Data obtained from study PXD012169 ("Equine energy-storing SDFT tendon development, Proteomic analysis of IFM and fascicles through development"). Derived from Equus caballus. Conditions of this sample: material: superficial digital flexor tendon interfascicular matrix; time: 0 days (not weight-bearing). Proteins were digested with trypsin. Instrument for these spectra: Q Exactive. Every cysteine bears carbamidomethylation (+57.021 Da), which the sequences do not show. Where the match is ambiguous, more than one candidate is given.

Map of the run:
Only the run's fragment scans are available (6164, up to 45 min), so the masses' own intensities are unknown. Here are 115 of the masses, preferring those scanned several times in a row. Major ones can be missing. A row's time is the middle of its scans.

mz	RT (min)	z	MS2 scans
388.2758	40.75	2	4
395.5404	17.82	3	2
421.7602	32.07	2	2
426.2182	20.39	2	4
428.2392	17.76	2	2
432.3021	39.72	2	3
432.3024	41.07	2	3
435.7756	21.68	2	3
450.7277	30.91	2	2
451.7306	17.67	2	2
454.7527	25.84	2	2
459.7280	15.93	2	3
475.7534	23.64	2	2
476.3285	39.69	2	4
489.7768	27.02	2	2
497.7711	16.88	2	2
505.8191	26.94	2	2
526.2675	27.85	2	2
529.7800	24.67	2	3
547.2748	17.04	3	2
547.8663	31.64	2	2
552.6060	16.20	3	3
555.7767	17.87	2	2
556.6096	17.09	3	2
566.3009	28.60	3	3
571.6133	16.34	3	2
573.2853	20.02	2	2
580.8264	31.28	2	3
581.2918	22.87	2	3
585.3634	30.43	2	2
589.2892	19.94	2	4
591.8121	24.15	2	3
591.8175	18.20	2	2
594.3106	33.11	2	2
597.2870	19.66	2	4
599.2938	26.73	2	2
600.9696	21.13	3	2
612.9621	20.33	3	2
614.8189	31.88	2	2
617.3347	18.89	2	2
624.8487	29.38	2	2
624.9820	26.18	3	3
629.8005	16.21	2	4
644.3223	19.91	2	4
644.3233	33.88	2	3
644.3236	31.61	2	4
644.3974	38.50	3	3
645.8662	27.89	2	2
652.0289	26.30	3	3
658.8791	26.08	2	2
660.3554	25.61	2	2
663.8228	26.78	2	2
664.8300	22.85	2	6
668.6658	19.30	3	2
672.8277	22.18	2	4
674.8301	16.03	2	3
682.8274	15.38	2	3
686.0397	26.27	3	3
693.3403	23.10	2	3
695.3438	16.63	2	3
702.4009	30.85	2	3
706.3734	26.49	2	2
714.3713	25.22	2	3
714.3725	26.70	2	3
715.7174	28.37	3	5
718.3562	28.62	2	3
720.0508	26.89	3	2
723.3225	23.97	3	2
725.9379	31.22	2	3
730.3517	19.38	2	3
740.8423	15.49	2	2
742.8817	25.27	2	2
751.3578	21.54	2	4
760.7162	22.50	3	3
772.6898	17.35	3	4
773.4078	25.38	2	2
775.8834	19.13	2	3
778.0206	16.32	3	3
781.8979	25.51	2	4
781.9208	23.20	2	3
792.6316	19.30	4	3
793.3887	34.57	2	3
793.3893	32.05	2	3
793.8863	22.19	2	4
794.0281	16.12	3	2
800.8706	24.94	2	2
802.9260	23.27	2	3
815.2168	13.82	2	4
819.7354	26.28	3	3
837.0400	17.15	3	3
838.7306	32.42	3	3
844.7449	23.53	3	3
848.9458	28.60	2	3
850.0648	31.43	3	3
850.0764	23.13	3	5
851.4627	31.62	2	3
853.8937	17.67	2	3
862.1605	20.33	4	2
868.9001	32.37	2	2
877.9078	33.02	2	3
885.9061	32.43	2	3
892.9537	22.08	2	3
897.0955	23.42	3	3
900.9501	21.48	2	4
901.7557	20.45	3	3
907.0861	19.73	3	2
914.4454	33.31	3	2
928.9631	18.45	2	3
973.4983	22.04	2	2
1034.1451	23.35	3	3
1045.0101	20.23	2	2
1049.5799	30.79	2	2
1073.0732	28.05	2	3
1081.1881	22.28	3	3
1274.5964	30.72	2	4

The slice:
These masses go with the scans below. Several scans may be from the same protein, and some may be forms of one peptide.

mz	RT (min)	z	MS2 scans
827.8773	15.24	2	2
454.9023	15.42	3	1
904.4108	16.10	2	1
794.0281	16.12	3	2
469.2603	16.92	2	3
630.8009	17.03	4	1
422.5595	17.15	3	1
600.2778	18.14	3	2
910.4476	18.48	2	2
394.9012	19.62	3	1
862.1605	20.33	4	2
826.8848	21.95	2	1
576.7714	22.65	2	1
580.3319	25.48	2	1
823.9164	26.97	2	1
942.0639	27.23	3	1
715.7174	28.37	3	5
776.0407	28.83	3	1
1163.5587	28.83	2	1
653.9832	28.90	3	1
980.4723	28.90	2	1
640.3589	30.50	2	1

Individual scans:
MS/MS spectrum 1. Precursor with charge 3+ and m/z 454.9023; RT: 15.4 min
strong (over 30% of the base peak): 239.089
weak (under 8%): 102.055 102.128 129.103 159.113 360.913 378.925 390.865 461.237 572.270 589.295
Peak labels:
129.103: y1-H2O
102.055: E immonium
Top hit: (+42.01)-MSSEVAARRDAK - possible

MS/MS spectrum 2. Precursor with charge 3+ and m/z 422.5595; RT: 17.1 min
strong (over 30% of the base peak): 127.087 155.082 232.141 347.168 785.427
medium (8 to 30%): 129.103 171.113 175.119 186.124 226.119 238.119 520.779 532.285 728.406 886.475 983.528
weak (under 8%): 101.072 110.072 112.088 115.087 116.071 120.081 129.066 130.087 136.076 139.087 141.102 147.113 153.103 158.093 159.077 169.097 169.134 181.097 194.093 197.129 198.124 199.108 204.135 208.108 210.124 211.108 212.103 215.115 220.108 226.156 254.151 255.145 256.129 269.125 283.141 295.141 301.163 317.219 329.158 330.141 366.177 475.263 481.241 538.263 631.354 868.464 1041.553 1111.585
Peak labels:
175.119: y1 +R
232.141: y2 +G
347.168: y3 +D
475.263: y4 +K
532.285: y5 +G
631.354: y6 +V
728.406: y7 +P
785.427: y8 +G
886.475: y9 +T
983.528: y10 +P
520.779: y11²⁺ +G
1111.585: y12 +A
155.082: b2 +GP
226.119: b3 +A
283.141: b4 +G
481.241: b6 +PT
538.263: b7 +G
158.093: y1-NH3
215.115: y2-NH3
329.158: y3-H2O
330.141: y3-NH3
868.464: y9-H2O
208.108: b3-H2O
127.087: a2
198.124: a3
255.145: a4
101.072: int AG-CO
129.066: int AG
141.102: int PA-CO
159.077: int TG
169.097: int PA
169.134: int PV-CO
171.113: int PT-CO
181.097: int PT-H2O
186.124: int GK
197.129: int PV
199.108: int PT
238.119: int GPT-H2O
254.151: int GPV
256.129: int GPT
112.088: R-NH3 immonium
Top hit: GPAGPTGPVGKDGR - confident

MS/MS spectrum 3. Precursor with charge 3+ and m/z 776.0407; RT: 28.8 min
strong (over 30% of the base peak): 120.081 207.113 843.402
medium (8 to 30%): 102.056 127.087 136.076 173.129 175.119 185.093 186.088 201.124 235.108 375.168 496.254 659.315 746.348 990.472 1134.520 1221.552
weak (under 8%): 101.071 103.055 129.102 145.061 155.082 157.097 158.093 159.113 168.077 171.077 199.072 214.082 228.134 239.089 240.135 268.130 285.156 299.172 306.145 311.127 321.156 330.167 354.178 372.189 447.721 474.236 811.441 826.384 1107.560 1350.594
Peak labels:
175.119: y1 +R
496.254: y4 +SAY
659.315: y5 +Y
746.348: y6 +S
843.402: y7 +P
990.472: y8 +F
1134.520: y10 +GS
1221.552: y11 +S
1350.594: y12 +E
235.108: b2 +SF
306.145: b3 +A
158.093: y1-NH3
321.156: y2-NH3
826.384: y7-NH3
375.168: b4-H2O
474.236: b5-H2O
207.113: a2
129.102: int GV-CO
145.061: int SG
157.097: int GV
173.129: int SL-CO
185.093: int PS
186.088: int QG
201.124: int SL
228.134: int VQ
285.156: int VQG
330.167: int SLE
372.189: int SVQG
101.071: Q immonium
102.056: E immonium
120.081: F immonium
136.076: Y immonium
Top hit: SFASVQGVSLESGSFPSYSAYR - confident

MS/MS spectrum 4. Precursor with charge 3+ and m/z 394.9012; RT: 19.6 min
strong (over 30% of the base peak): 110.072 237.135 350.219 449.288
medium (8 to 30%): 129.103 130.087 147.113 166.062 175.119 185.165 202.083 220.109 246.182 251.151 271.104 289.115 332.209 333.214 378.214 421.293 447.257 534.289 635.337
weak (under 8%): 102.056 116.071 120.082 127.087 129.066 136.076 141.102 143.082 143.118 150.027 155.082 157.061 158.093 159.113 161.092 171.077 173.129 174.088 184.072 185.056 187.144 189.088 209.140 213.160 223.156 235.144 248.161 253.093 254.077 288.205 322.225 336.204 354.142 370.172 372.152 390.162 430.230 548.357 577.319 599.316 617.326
Peak labels:
147.113: y1 +K
246.182: y2 +V
333.214: y3 +S
447.257: y4 +N
534.289: y5 +S
635.337: y6 +T
237.135: b2 +VH
350.219: b3 +I
449.288: b4 +V
548.357: b5 +V
129.103: y1-H2O
130.087: y1-NH3
430.230: y4-NH3
617.326: y6-H2O
332.209: b3-H2O
209.140: a2
322.225: a3
421.293: a4
161.092: int TS-CO
171.077: int TS-H2O
174.088: int SN-CO
184.072: int SN-H2O
185.165: int IV-CO
189.088: int TS
202.083: int SN
213.160: int IV
223.156: int HI-CO
251.151: int HI
271.104: int SNS-H2O
289.115: int SNS
390.162: int TSNS
110.072: H immonium
Top hit: VHIVVTSNSVK - confident

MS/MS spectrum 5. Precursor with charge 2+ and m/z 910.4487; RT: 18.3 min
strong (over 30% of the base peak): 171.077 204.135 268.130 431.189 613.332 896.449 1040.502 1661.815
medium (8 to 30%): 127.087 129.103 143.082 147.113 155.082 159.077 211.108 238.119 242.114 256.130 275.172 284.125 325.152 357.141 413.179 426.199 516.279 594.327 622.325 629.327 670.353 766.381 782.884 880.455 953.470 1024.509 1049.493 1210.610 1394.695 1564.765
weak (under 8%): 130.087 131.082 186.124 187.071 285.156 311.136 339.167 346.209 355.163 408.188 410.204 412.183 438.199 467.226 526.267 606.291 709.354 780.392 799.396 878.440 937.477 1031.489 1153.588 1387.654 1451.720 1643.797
Peak labels:
147.113: y1 +K
204.135: y2 +G
275.172: y3 +A
346.209: y4 +A
516.279: y6 +P(+15.99)G
613.332: y7 +P
670.353: y8 +G
896.449: y10 +P(+15.99)P(+15.99)
953.470: y11 +G
1040.502: y12 +S
1153.588: y13 +I
1210.610: y14 +G
1394.695: y16 +PS
1451.720: y17 +G
1564.765: y18 +P(+15.99)
782.884: y18²⁺
1661.815: y19 +P
159.077: b2 +TG
256.130: b3 +P
426.199: b5 +P(+15.99)G
780.392: b9
129.103: y1-H2O
130.087: y1-NH3
186.124: y2-H2O
766.381: y9-NH3
1643.797: y19-H2O
238.119: b3-H2O
408.188: b5-H2O
131.082: a2
127.087: int GP-CO
143.082: int AA
155.082: int GP
171.077: int P(+15.99)G
211.108: int PP(+15.99)
242.114: int GPS
268.130: int GPP(+15.99)
284.125: int GP(+15.99)P(+15.99)
325.152: int GPP(+15.99)G
339.167: int PP(+15.99)GA
355.163: int P(+15.99)GPS
410.204: int PP(+15.99)GAA
412.183: int P(+15.99)GPSG
438.199: int P(+15.99)GPP(+15.99)G
467.226: int PP(+15.99)GAAG
Top hit: TGPP(+15.99)GPSGISGP(+15.99)P(+15.99)GPP(+15.99)GAAGK - possible or TGPP(+15.99)GPSGISGPP(+15.99)GP(+15.99)P(+15.99)GAAGK - unlikely
Positional isomers that this scan does not fully resolve.

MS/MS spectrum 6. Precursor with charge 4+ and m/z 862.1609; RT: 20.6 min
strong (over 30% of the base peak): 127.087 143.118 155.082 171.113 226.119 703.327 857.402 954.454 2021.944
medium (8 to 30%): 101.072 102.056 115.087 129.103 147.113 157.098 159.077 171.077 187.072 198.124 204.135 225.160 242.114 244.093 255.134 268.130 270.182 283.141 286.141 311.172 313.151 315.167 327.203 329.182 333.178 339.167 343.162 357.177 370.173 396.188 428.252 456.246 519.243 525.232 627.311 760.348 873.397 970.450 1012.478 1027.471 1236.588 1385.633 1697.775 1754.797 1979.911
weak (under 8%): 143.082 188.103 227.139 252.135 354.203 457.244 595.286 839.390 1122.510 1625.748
Peak labels: none made
Top hit: unidentified

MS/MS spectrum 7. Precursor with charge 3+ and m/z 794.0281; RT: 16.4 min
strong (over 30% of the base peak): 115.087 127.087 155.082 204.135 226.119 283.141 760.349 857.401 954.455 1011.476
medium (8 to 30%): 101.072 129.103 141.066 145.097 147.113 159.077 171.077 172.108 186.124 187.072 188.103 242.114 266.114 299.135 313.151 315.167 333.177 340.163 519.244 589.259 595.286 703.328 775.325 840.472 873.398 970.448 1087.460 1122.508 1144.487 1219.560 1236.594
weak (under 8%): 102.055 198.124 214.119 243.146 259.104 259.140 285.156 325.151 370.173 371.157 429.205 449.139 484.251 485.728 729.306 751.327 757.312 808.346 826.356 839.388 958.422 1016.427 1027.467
Peak labels: none made
Top hit: not identified

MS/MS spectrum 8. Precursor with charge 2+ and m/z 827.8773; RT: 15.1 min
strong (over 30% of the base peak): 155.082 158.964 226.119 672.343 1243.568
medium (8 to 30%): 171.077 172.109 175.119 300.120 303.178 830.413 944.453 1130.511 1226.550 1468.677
Peak labels:
175.119: y1 +R
303.178: y3 +GA
672.343: y7
830.413: y9 +GT
944.453: y10 +N
1130.511: y12 +GE
1243.568: y13 +P(+15.99)
1468.677: y16 +PGA
1226.550: y13-NH3
155.082: int PG
171.077: int P(+15.99)G
226.119: int PGA
300.120: int P(+15.99)GE
Top hit: GEPGAP(+15.99)GENGTP(+15.99)GQAGAR - possible

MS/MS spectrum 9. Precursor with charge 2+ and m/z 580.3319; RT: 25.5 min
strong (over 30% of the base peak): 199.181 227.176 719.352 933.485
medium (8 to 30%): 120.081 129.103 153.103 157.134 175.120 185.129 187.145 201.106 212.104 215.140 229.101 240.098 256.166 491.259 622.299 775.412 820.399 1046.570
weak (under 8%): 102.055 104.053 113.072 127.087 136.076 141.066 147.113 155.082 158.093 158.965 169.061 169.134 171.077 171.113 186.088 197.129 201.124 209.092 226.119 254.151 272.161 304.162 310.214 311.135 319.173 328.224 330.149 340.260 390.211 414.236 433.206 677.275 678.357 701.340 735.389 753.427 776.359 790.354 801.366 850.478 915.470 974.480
Peak labels:
175.120: y1 +R
319.173: y3 +GS
390.211: y4 +A
491.259: y5 +T
622.299: y6 +M
719.352: y7 +P
820.399: y8 +T
933.485: y9 +L
1046.570: y10 +L
227.176: b2 +IL
340.260: b3 +L
158.093: y1-NH3
701.340: y7-H2O
915.470: y9-H2O
199.181: a2
187.145: int LT-CO
197.129: int LT-H2O
201.106: int PM-CO
215.140: int LT
229.101: int PM
310.214: int LLT-H2O
328.224: int LLT
330.149: int TPM
104.053: M immonium
Top hit: ILLTPMTAGSR - confident

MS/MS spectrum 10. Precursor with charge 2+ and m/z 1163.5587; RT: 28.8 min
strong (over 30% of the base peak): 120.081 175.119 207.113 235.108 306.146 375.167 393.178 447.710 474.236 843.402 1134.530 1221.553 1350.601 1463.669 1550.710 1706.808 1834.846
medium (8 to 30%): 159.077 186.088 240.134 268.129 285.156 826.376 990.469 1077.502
The same neutral mass as scan 3, in a different charge state and at about the same time. The peaks in common include that scan's b2, b3, y1, y7, y8, y10, y11 and y12.
Peak labels:
175.119: y1 +R
843.402: y7
990.469: y8 +F
1077.502: y9 +S
1134.530: y10 +G
1221.553: y11 +S
1350.601: y12 +E
1550.710: y14 +SL
1706.808: y16 +GV
235.108: b2 +SF
306.146: b3 +A
393.178: b4 +S
826.376: y7-NH3
375.167: b4-H2O
474.236: b5-H2O
207.113: a2
159.077: int AS
186.088: int QG
285.156: int VQG
120.081: F immonium
Top hit: SFASVQGVSLESGSFPSYSAYR - confident

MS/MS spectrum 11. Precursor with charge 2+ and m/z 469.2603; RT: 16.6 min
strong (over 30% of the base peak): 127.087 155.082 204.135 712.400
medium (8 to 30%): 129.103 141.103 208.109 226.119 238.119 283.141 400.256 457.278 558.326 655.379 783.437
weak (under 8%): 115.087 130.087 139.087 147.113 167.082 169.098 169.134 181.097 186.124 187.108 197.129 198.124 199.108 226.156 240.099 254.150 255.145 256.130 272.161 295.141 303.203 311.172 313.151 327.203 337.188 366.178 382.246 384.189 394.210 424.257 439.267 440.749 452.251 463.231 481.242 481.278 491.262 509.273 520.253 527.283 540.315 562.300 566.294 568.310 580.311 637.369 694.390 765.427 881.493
Against scan 2, this peptide measures about 328.15 Da lighter. Shared peaks include that scan's b2, b3, b4 and b6. Moved by the same mass: that scan's y4 to 147.113 (y1 here), y5 to 204.135 (y2 here), y6 to 303.203 (y3 here), y7 to 400.256 (y4 here), y8 to 457.278 (y5 here).
Peak labels:
147.113: y1 +K
204.135: y2 +G
303.203: y3 +V
400.256: y4 +P
457.278: y5 +G
558.326: y6 +T
655.379: y7 +P
712.400: y8 +G
783.437: y9 +A
440.749: y10²⁺ +P
155.082: b2 +GP
226.119: b3 +A
283.141: b4 +G
481.242: b6 +PT
129.103: y1-H2O
130.087: y1-NH3
186.124: y2-H2O
187.108: y2-NH3
382.246: y4-H2O
540.315: y6-H2O
637.369: y7-H2O
694.390: y8-H2O
765.427: y9-H2O
208.109: b3-H2O
463.231: b6-H2O
520.253: b7-H2O
127.087: a2
198.124: a3
255.145: a4
141.103: int PA-CO
169.098: int PA
169.134: int PV-CO
181.097: int PT-H2O
197.129: int PV
199.108: int PT
238.119: int GPT-H2O
254.150: int GPV
256.130: int GPT
311.172: int GPVG
313.151: int GPTG
452.251: int PTGPV
509.273: int PTGPVG
Top hit: GPAGPTGPVGK - confident

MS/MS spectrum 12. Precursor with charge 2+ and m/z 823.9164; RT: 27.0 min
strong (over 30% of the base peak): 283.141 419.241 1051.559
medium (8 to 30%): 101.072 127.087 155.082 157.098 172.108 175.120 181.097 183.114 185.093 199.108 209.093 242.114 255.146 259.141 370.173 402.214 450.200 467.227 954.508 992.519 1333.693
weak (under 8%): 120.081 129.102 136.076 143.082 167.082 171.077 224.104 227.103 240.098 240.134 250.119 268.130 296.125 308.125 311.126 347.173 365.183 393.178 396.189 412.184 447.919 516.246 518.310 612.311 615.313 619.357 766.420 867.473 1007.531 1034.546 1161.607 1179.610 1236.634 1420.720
Peak labels:
175.120: y1 +R
419.241: y3 +PF
518.310: y4 +V
619.357: y5 +T
766.420: y6 +F
867.473: y7 +T
954.508: y8 +S
1051.559: y9 +P
1179.610: y10 +Q
1236.634: y11 +G
1333.693: y12 +P
1420.720: y13 +S
227.103: b2 +EP
402.214: y3-NH3
1161.607: y10-H2O
209.093: b2-H2O
296.125: b3-H2O
393.178: b4-H2O
450.200: b5-H2O
199.108: a2
127.087: int PG-CO
155.082: int PG
157.098: int PS-CO
167.082: int PS-H2O
185.093: int PS
224.104: int SPG-H2O
242.114: int SPG
283.141: int PGQ
370.173: int SPGQ
467.227: int PSPGQ
101.072: Q immonium
120.081: F immonium
Top hit: EPSPGQPSTFTVPFR - confident

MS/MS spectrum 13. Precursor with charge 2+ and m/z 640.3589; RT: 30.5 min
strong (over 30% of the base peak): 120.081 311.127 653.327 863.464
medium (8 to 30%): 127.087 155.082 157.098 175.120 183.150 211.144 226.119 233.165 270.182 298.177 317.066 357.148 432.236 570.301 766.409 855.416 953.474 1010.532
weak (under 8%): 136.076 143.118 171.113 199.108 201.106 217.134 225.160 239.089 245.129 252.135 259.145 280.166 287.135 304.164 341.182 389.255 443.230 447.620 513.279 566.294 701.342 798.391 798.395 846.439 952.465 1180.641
Peak labels:
175.120: y1 +R
304.164: y2 +E
566.294: y4 +YV
653.327: y5 +S
766.409: y6 +I
863.464: y7 +P
432.236: y7²⁺
1010.532: y8 +F
1180.641: y10 +GI
157.098: b2 +VG
270.182: b3 +I
287.135: y2-NH3
846.439: y7-NH3
143.118: int GI-CO
171.113: int GI
183.150: int PI-CO
211.144: int PI
217.134: int FP-CO
245.129: int FP
280.166: int PIS-H2O
298.177: int PIS
120.081: F immonium
136.076: Y immonium
Top hit: VGIFPISYVER - confident

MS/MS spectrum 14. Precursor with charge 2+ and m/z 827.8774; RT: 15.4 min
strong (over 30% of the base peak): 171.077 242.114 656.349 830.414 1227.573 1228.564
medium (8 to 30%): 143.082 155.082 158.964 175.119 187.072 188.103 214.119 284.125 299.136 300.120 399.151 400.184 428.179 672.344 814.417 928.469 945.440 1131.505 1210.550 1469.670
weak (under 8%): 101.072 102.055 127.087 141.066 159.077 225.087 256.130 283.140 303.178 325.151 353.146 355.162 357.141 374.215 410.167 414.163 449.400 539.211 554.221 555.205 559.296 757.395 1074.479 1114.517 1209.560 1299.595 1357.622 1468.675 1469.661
Peak labels:
175.119: y1 +R
303.178: y3 +GA
374.215: y4 +A
559.296: y6 +GQ
656.349: y7 +P
757.395: y8 +T
814.417: y9 +G
928.469: y10 +N
1114.517: y12 +GE
1227.573: y13 +P(+15.99)
1468.675: y16 +P(+15.99)GA
187.072: b2 +GE
300.120: b3 +P(+15.99)
357.141: b4 +G
428.179: b5 +A
1209.560: y13-H2O
1210.550: y13-NH3
410.167: b5-H2O
159.077: a2
400.184: a5
242.114: int P(+15.99)GA
256.130: int GTP
283.140: int PGQ
299.136: int GAP(+15.99)G
355.162: int P(+15.99)GAP(+15.99)
414.163: int P(+15.99)GEN
101.072: Q immonium
102.055: E immonium
Top hit: GEP(+15.99)GAP(+15.99)GENGTPGQAGAR - likely

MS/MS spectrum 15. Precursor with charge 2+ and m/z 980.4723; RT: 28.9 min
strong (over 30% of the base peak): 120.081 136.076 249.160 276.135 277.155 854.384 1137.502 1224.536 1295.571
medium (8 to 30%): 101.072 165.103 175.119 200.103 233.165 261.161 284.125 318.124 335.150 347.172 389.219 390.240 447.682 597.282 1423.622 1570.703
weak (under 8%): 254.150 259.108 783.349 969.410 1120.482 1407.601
Peak labels:
175.119: y1 +R
335.150: y2 +C
597.282: y4 +YV
783.349: y6 +GE
854.384: y7 +A
969.410: y8 +D
1137.502: y10 +PA
1224.536: y11 +S
1295.571: y12 +A
1423.622: y13 +Q
1570.703: y14 +F
277.155: b2 +LY
390.240: b3 +I
318.124: y2-NH3
1120.482: y10-NH3
249.160: a2
200.103: int QA
233.165: int IF-CO
261.161: int IF
276.135: int FQ
284.125: int PAD
347.172: int FQA
389.219: int IFQ
101.072: Q immonium
120.081: F immonium
136.076: Y immonium
Top hit: LYIFQASPADAGEYVCR - confident

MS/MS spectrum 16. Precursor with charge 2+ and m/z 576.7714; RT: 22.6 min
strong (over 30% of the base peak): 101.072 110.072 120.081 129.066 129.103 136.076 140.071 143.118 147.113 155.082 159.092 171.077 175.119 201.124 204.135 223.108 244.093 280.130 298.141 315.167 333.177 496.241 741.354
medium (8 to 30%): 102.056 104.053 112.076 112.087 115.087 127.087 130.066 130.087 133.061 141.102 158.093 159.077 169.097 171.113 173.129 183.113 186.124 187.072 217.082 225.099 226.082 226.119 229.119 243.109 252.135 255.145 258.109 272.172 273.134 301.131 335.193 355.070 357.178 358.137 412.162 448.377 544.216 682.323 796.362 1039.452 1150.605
Peak labels:
147.113: y1 +K
204.135: y2 +G
333.177: y3 +E
496.241: y4 +Y
682.323: y5 +W
796.362: y6 +N
1039.452: y8 +DQ
229.119: b2 +ID
357.178: b3 +Q
129.103: y1-H2O
130.087: y1-NH3
186.124: y2-H2O
315.167: y3-H2O
201.124: a2
358.137: int DQN
544.216: int DQNW
101.072: Q immonium
102.056: E immonium
136.076: Y immonium
159.092: W immonium
Top hit: IDQNWYEGK - confident

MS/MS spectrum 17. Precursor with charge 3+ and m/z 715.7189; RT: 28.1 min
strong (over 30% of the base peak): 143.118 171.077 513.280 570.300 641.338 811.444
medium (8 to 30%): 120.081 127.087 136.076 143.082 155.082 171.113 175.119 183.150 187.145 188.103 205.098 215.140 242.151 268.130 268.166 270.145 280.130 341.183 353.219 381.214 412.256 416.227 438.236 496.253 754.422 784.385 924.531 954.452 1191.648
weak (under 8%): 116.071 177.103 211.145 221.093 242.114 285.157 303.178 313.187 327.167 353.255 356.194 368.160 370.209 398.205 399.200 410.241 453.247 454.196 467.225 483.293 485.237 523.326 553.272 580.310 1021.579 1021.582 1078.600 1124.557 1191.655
Peak labels:
175.119: y1 +R
303.178: y3 +GA
416.227: y4 +P(+15.99)
513.280: y5 +P
570.300: y6 +G
641.338: y7 +A
754.422: y8 +I
811.444: y9 +G
924.531: y10 +L
1021.579: y11 +P
1078.600: y12 +G
1191.648: y13 +P(+15.99)
171.113: b2 +GL
341.183: b4 +P(+15.99)G
1124.557: b13
399.200: y4-NH3
496.253: y5-NH3
553.272: y6-NH3
143.118: a2
313.187: a4
127.087: int GP-CO
143.082: int P(+15.99)G-CO
155.082: int GP
171.077: int P(+15.99)G
183.150: int PL-CO
211.145: int PL
242.114: int P(+15.99)GA
242.151: int GIA
268.130: int P(+15.99)GP
268.166: int GPL
270.145: int P(+15.99)GV
285.157: int GVAG
381.214: int P(+15.99)GPL
398.205: int P(+15.99)GVAG
438.236: int P(+15.99)GPLG
485.237: int P(+15.99)GVAGS
Top hit: GLP(+15.99)GVAGSLGEP(+15.99)GPLGIAGPP(+15.99)GAR - likely

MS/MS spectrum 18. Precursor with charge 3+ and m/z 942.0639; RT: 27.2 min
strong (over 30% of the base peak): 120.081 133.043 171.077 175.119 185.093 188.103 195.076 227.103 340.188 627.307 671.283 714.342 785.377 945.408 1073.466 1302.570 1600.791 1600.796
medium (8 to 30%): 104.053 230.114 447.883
Peak labels:
175.119: y1 +R
627.307: y5
714.342: y6 +S
785.377: y7 +A
945.408: y8 +C
1073.466: y9 +Q
1302.570: y11 +TQ
671.283: b6
195.076: b2-NH3
227.103: int PE
230.114: int TQ
104.053: M immonium
120.081: F immonium
133.043: C(cam) immonium
Top hit: NPEGCLPCFCMGVTQQCASSTYTR - probable

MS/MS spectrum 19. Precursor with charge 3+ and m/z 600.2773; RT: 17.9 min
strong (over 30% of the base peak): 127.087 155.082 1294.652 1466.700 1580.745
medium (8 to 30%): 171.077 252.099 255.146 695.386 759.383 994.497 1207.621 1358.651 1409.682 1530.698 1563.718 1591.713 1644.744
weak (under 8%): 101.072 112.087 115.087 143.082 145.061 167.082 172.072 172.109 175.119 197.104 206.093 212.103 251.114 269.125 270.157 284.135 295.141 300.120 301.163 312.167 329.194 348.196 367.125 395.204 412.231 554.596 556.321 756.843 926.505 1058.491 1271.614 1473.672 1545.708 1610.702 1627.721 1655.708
Peak labels:
175.119: y1 +R
329.194: y3 +GP
759.383: y7
1058.491: y10 +P(+15.99)GE
1271.614: y12 +GR
1358.651: y13 +S
1473.672: y14 +D
1530.698: y15 +G
1644.744: y16 +N
155.082: b2 +GP
269.125: b3 +N
255.146: y2-NH3
312.167: y3-NH3
412.231: y4-CH4SO
695.386: y7-CH4SO
994.497: y10-CH4SO
1207.621: y12-CH4SO
1294.652: y13-CH4SO
1409.682: y14-CH4SO
1466.700: y15-CH4SO
756.843: y15-H2O²⁺
1580.745: y16-CH4SO
1627.721: y16-NH3
251.114: b3-H2O
252.099: b3-NH3
127.087: a2
143.082: int P(+15.99)G-CO
145.061: int SG
171.077: int P(+15.99)G
172.072: int NG
212.103: int PN
270.157: int RP(+15.99)
300.120: int P(+15.99)GE
301.163: int SGR
112.087: R-NH3 immonium
Top hit: GPNGDSGRP(+15.99)GEP(+15.99)GLM(+15.99)GPR - likely

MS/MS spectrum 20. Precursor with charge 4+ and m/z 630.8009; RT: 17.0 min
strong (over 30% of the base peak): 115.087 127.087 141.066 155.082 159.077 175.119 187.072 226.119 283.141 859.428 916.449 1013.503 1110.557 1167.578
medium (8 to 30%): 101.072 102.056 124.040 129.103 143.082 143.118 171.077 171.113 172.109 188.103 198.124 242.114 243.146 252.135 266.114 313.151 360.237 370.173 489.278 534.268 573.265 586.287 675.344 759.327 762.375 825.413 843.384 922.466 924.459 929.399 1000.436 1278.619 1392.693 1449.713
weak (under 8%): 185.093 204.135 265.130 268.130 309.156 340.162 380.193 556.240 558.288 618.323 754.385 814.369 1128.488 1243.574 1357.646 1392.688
Peak labels:
175.119: y1 +R
360.237: y3 +GK
489.278: y4 +E
618.323: y5 +E
675.344: y6 +G
762.375: y7 +S
859.428: y8 +P
916.449: y9 +G
1013.503: y10 +P
1110.557: y11 +P
1167.578: y12 +G
1392.688: y14 +PQ
1449.713: y15 +G
187.072: b2 +GE
573.265: b6
759.327: b8 +GE
929.399: b10 +P(+15.99)G
1000.436: b11 +A
1128.488: b13 +AG
172.109: y3-NH3²⁺
1278.619: y13-NH3
556.240: b6-NH3
159.077: a2
115.087: int AA-CO
127.087: int GP-CO
143.082: int AA
155.082: int GP
171.077: int P(+15.99)G
185.093: int PS
198.124: int PQ-CO
226.119: int PQ
242.114: int P(+15.99)GA
243.146: int NK
252.135: int GPP
283.141: int GPQ
309.156: int GPPG
313.151: int P(+15.99)GAA
340.162: int GPQG
370.173: int P(+15.99)GAAG
380.193: int PQGP
534.268: int PQGPPG
101.072: Q immonium
102.056: E immonium
Top hit: GESGNKGEP(+15.99)GAAGPQGPPGPSGEEGKR - likely

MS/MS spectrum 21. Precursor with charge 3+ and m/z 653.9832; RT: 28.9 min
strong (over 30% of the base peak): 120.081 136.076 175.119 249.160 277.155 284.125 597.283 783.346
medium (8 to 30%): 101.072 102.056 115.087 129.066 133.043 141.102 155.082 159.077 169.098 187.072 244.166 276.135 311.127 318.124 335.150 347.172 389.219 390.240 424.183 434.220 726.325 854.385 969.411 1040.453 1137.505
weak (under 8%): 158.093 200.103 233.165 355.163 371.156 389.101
Same neutral mass as scan 15, in a different charge state and at about the same time. Shared peaks include that scan's b3, y1, y2, y4, y6, y7, y8 and y10.
Peak labels:
175.119: y1 +R
335.150: y2 +C
434.220: y3 +V
597.283: y4 +Y
726.325: y5 +E
783.346: y6 +G
854.385: y7 +A
969.411: y8 +D
1040.453: y9 +A
1137.505: y10 +P
277.155: b2 +LY
390.240: b3 +I
158.093: y1-NH3
318.124: y2-NH3
249.160: a2
129.066: int AG
141.102: int PA-CO
159.077: int AS
169.098: int PA
187.072: int AD
200.103: int QA
276.135: int FQ
284.125: int PAD
347.172: int FQA
355.163: int PADA
371.156: int SPAD
389.219: int IFQ
101.072: Q immonium
102.056: E immonium
120.081: F immonium
133.043: C(cam) immonium
136.076: Y immonium
Top hit: LYIFQASPADAGEYVCR - confident

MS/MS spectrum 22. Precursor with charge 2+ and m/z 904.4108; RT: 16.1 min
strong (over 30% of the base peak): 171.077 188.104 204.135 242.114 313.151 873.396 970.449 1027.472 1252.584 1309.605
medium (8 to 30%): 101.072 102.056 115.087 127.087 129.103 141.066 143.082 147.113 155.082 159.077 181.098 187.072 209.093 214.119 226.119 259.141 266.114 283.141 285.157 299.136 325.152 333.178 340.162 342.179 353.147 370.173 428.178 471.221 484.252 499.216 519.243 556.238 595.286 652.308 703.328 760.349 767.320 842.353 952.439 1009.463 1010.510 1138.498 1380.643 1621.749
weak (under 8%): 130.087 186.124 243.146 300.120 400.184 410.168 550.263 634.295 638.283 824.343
Peak labels:
147.113: y1 +K
204.135: y2 +G
333.178: y3 +E
519.243: y5 +GE
703.328: y7 +PS
760.349: y8 +G
873.396: y9 +P(+15.99)
970.449: y10 +P
1027.472: y11 +G
1252.584: y13 +PQ
1309.605: y14 +G
1380.643: y15 +A
1621.749: y18 +P(+15.99)GA
187.072: b2 +GE
300.120: b3 +P(+15.99)
428.178: b5 +GA
499.216: b6 +A
556.238: b7 +G
129.103: y1-H2O
130.087: y1-NH3
186.124: y2-H2O
952.439: y10-H2O
1009.463: y11-H2O
1138.498: y12-NH3
410.168: b5-H2O
159.077: a2
400.184: a5
471.221: a6
115.087: int AA-CO
127.087: int GP-CO
143.082: int AA
155.082: int GP
171.077: int P(+15.99)G
226.119: int PQ
242.114: int P(+15.99)GA
283.141: int GPQ
299.136: int GPSG
313.151: int P(+15.99)GAA
325.152: int GPP(+15.99)G
340.162: int GPQG
370.173: int P(+15.99)GAAG
550.263: int PQGPP(+15.99)G
101.072: Q immonium
102.056: E immonium
Top hit: GEP(+15.99)GAAGPQGPP(+15.99)GPSGEEGK - probable

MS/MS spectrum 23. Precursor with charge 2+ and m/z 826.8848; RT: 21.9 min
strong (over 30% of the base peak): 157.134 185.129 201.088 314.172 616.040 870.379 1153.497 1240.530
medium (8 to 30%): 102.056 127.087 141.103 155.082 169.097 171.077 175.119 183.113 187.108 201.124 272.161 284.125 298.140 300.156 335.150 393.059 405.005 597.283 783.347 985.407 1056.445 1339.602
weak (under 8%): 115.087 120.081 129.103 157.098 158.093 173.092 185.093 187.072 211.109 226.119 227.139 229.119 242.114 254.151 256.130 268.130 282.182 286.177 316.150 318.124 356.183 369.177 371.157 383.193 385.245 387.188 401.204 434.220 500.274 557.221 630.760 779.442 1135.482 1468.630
Peak labels:
175.119: y1 +R
335.150: y2 +C
434.220: y3 +V
597.283: y4 +Y
783.347: y6 +GE
870.379: y7 +S
985.407: y8 +D
1056.445: y9 +A
1153.497: y10 +P
1240.530: y11 +S
1339.602: y12 +V
1468.630: y13 +E
185.129: b2 +LA
314.172: b3 +E
500.274: b5 +VS
158.093: y1-NH3
318.124: y2-NH3
1135.482: y10-H2O
157.134: a2
286.177: a3
141.103: int PA-CO
157.098: int SP-CO
169.097: int PA
173.092: int AE-CO
185.093: int SP
187.072: int AD
187.108: int VS
201.088: int AE
201.124: int EV-CO
211.109: int EV-H2O
229.119: int EV
256.130: int SPA
284.125: int PAD
298.140: int EVS-H2O
300.156: int AEV
316.150: int EVS
371.157: int SPAD
387.188: int AEVS
557.221: int PADSGE
102.056: E immonium
Top hit: LAEVSPADSGEYVCR - confident

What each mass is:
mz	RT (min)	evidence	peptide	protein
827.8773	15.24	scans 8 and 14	GEP(+15.99)GAP(+15.99)GENGTPGQAGAR (uncertain)	COL1A2, if the peptide is right
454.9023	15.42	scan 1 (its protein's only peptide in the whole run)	(+42.01)-MSSEVAARRDAK (uncertain)	ZFYVE21, if the peptide is right (rests on one peptide)
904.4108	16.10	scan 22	GEP(+15.99)GAAGPQGPP(+15.99)GPSGEEGK	COL1A2
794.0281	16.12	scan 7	no label	-
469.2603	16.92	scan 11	GPAGPTGPVGK	COL1A2
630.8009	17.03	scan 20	GESGNKGEP(+15.99)GAAGPQGPPGPSGEEGKR (uncertain)	COL1A2, if the peptide is right
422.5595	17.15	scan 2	GPAGPTGPVGKDGR	COL1A2
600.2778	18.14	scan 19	GPNGDSGRP(+15.99)GEP(+15.99)GLM(+15.99)GPR (uncertain)	COL1A2, if the peptide is right
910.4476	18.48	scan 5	TGPP(+15.99)GPSGISGP(+15.99)P(+15.99)GPP(+15.99)GAAGK (only a guess)	COL1A2, if the peptide is right
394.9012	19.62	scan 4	VHIVVTSNSVK	COL12A1
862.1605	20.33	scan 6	no label	-
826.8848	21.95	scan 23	LAEVSPADSGEYVCR	HSPG2
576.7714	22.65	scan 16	IDQNWYEGK	SORBS2
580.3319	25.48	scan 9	ILLTPMTAGSR	COL12A1
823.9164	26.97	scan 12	EPSPGQPSTFTVPFR	HSPG2
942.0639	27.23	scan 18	NPEGCLPCFCMGVTQQCASSTYTR	HSPG2
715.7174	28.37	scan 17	GLP(+15.99)GVAGSLGEP(+15.99)GPLGIAGPP(+15.99)GAR (uncertain)	COL1A2, if the peptide is right
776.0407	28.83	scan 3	SFASVQGVSLESGSFPSYSAYR	COL12A1
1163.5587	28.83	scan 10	SFASVQGVSLESGSFPSYSAYR	COL12A1
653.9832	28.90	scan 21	LYIFQASPADAGEYVCR	HSPG2
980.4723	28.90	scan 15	LYIFQASPADAGEYVCR	HSPG2
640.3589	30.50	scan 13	VGIFPISYVER	SORBS2

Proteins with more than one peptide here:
- Scans 2, 11 and 22: 3 peptides of Collagen type I alpha 2 chain (COL1A2, F6RTI8). These scans cover residues 359-378 and 1052-1065 of its 1364 residues. Scans 5, 8, 14, 17, 19 and 20 may belong here too.
- Scans 3, 4, 9 and 10: 3 peptides of Collagen alpha-1(XII) chain (COL12A1, A0A3Q2HPX3). These scans cover residues 366-376, 2535-2556 and 2653-2663 of its 3120 residues.
- Scans 12, 15, 18, 21 and 23: 4 peptides of Basement membrane-specific heparan sulfate proteoglycan core protein (HSPG2, F7C0I7). These scans cover residues 1046-1060, 1318-1341, 2104-2118 and 2309-2325 of its 4423 residues.
- Scans 13 and 16: 2 peptides of Sorbin and SH3 domain containing 2 (SORBS2, A0A3Q2H6X9). These scans cover residues 1011-1021 and 1073-1081 of its 1203 residues.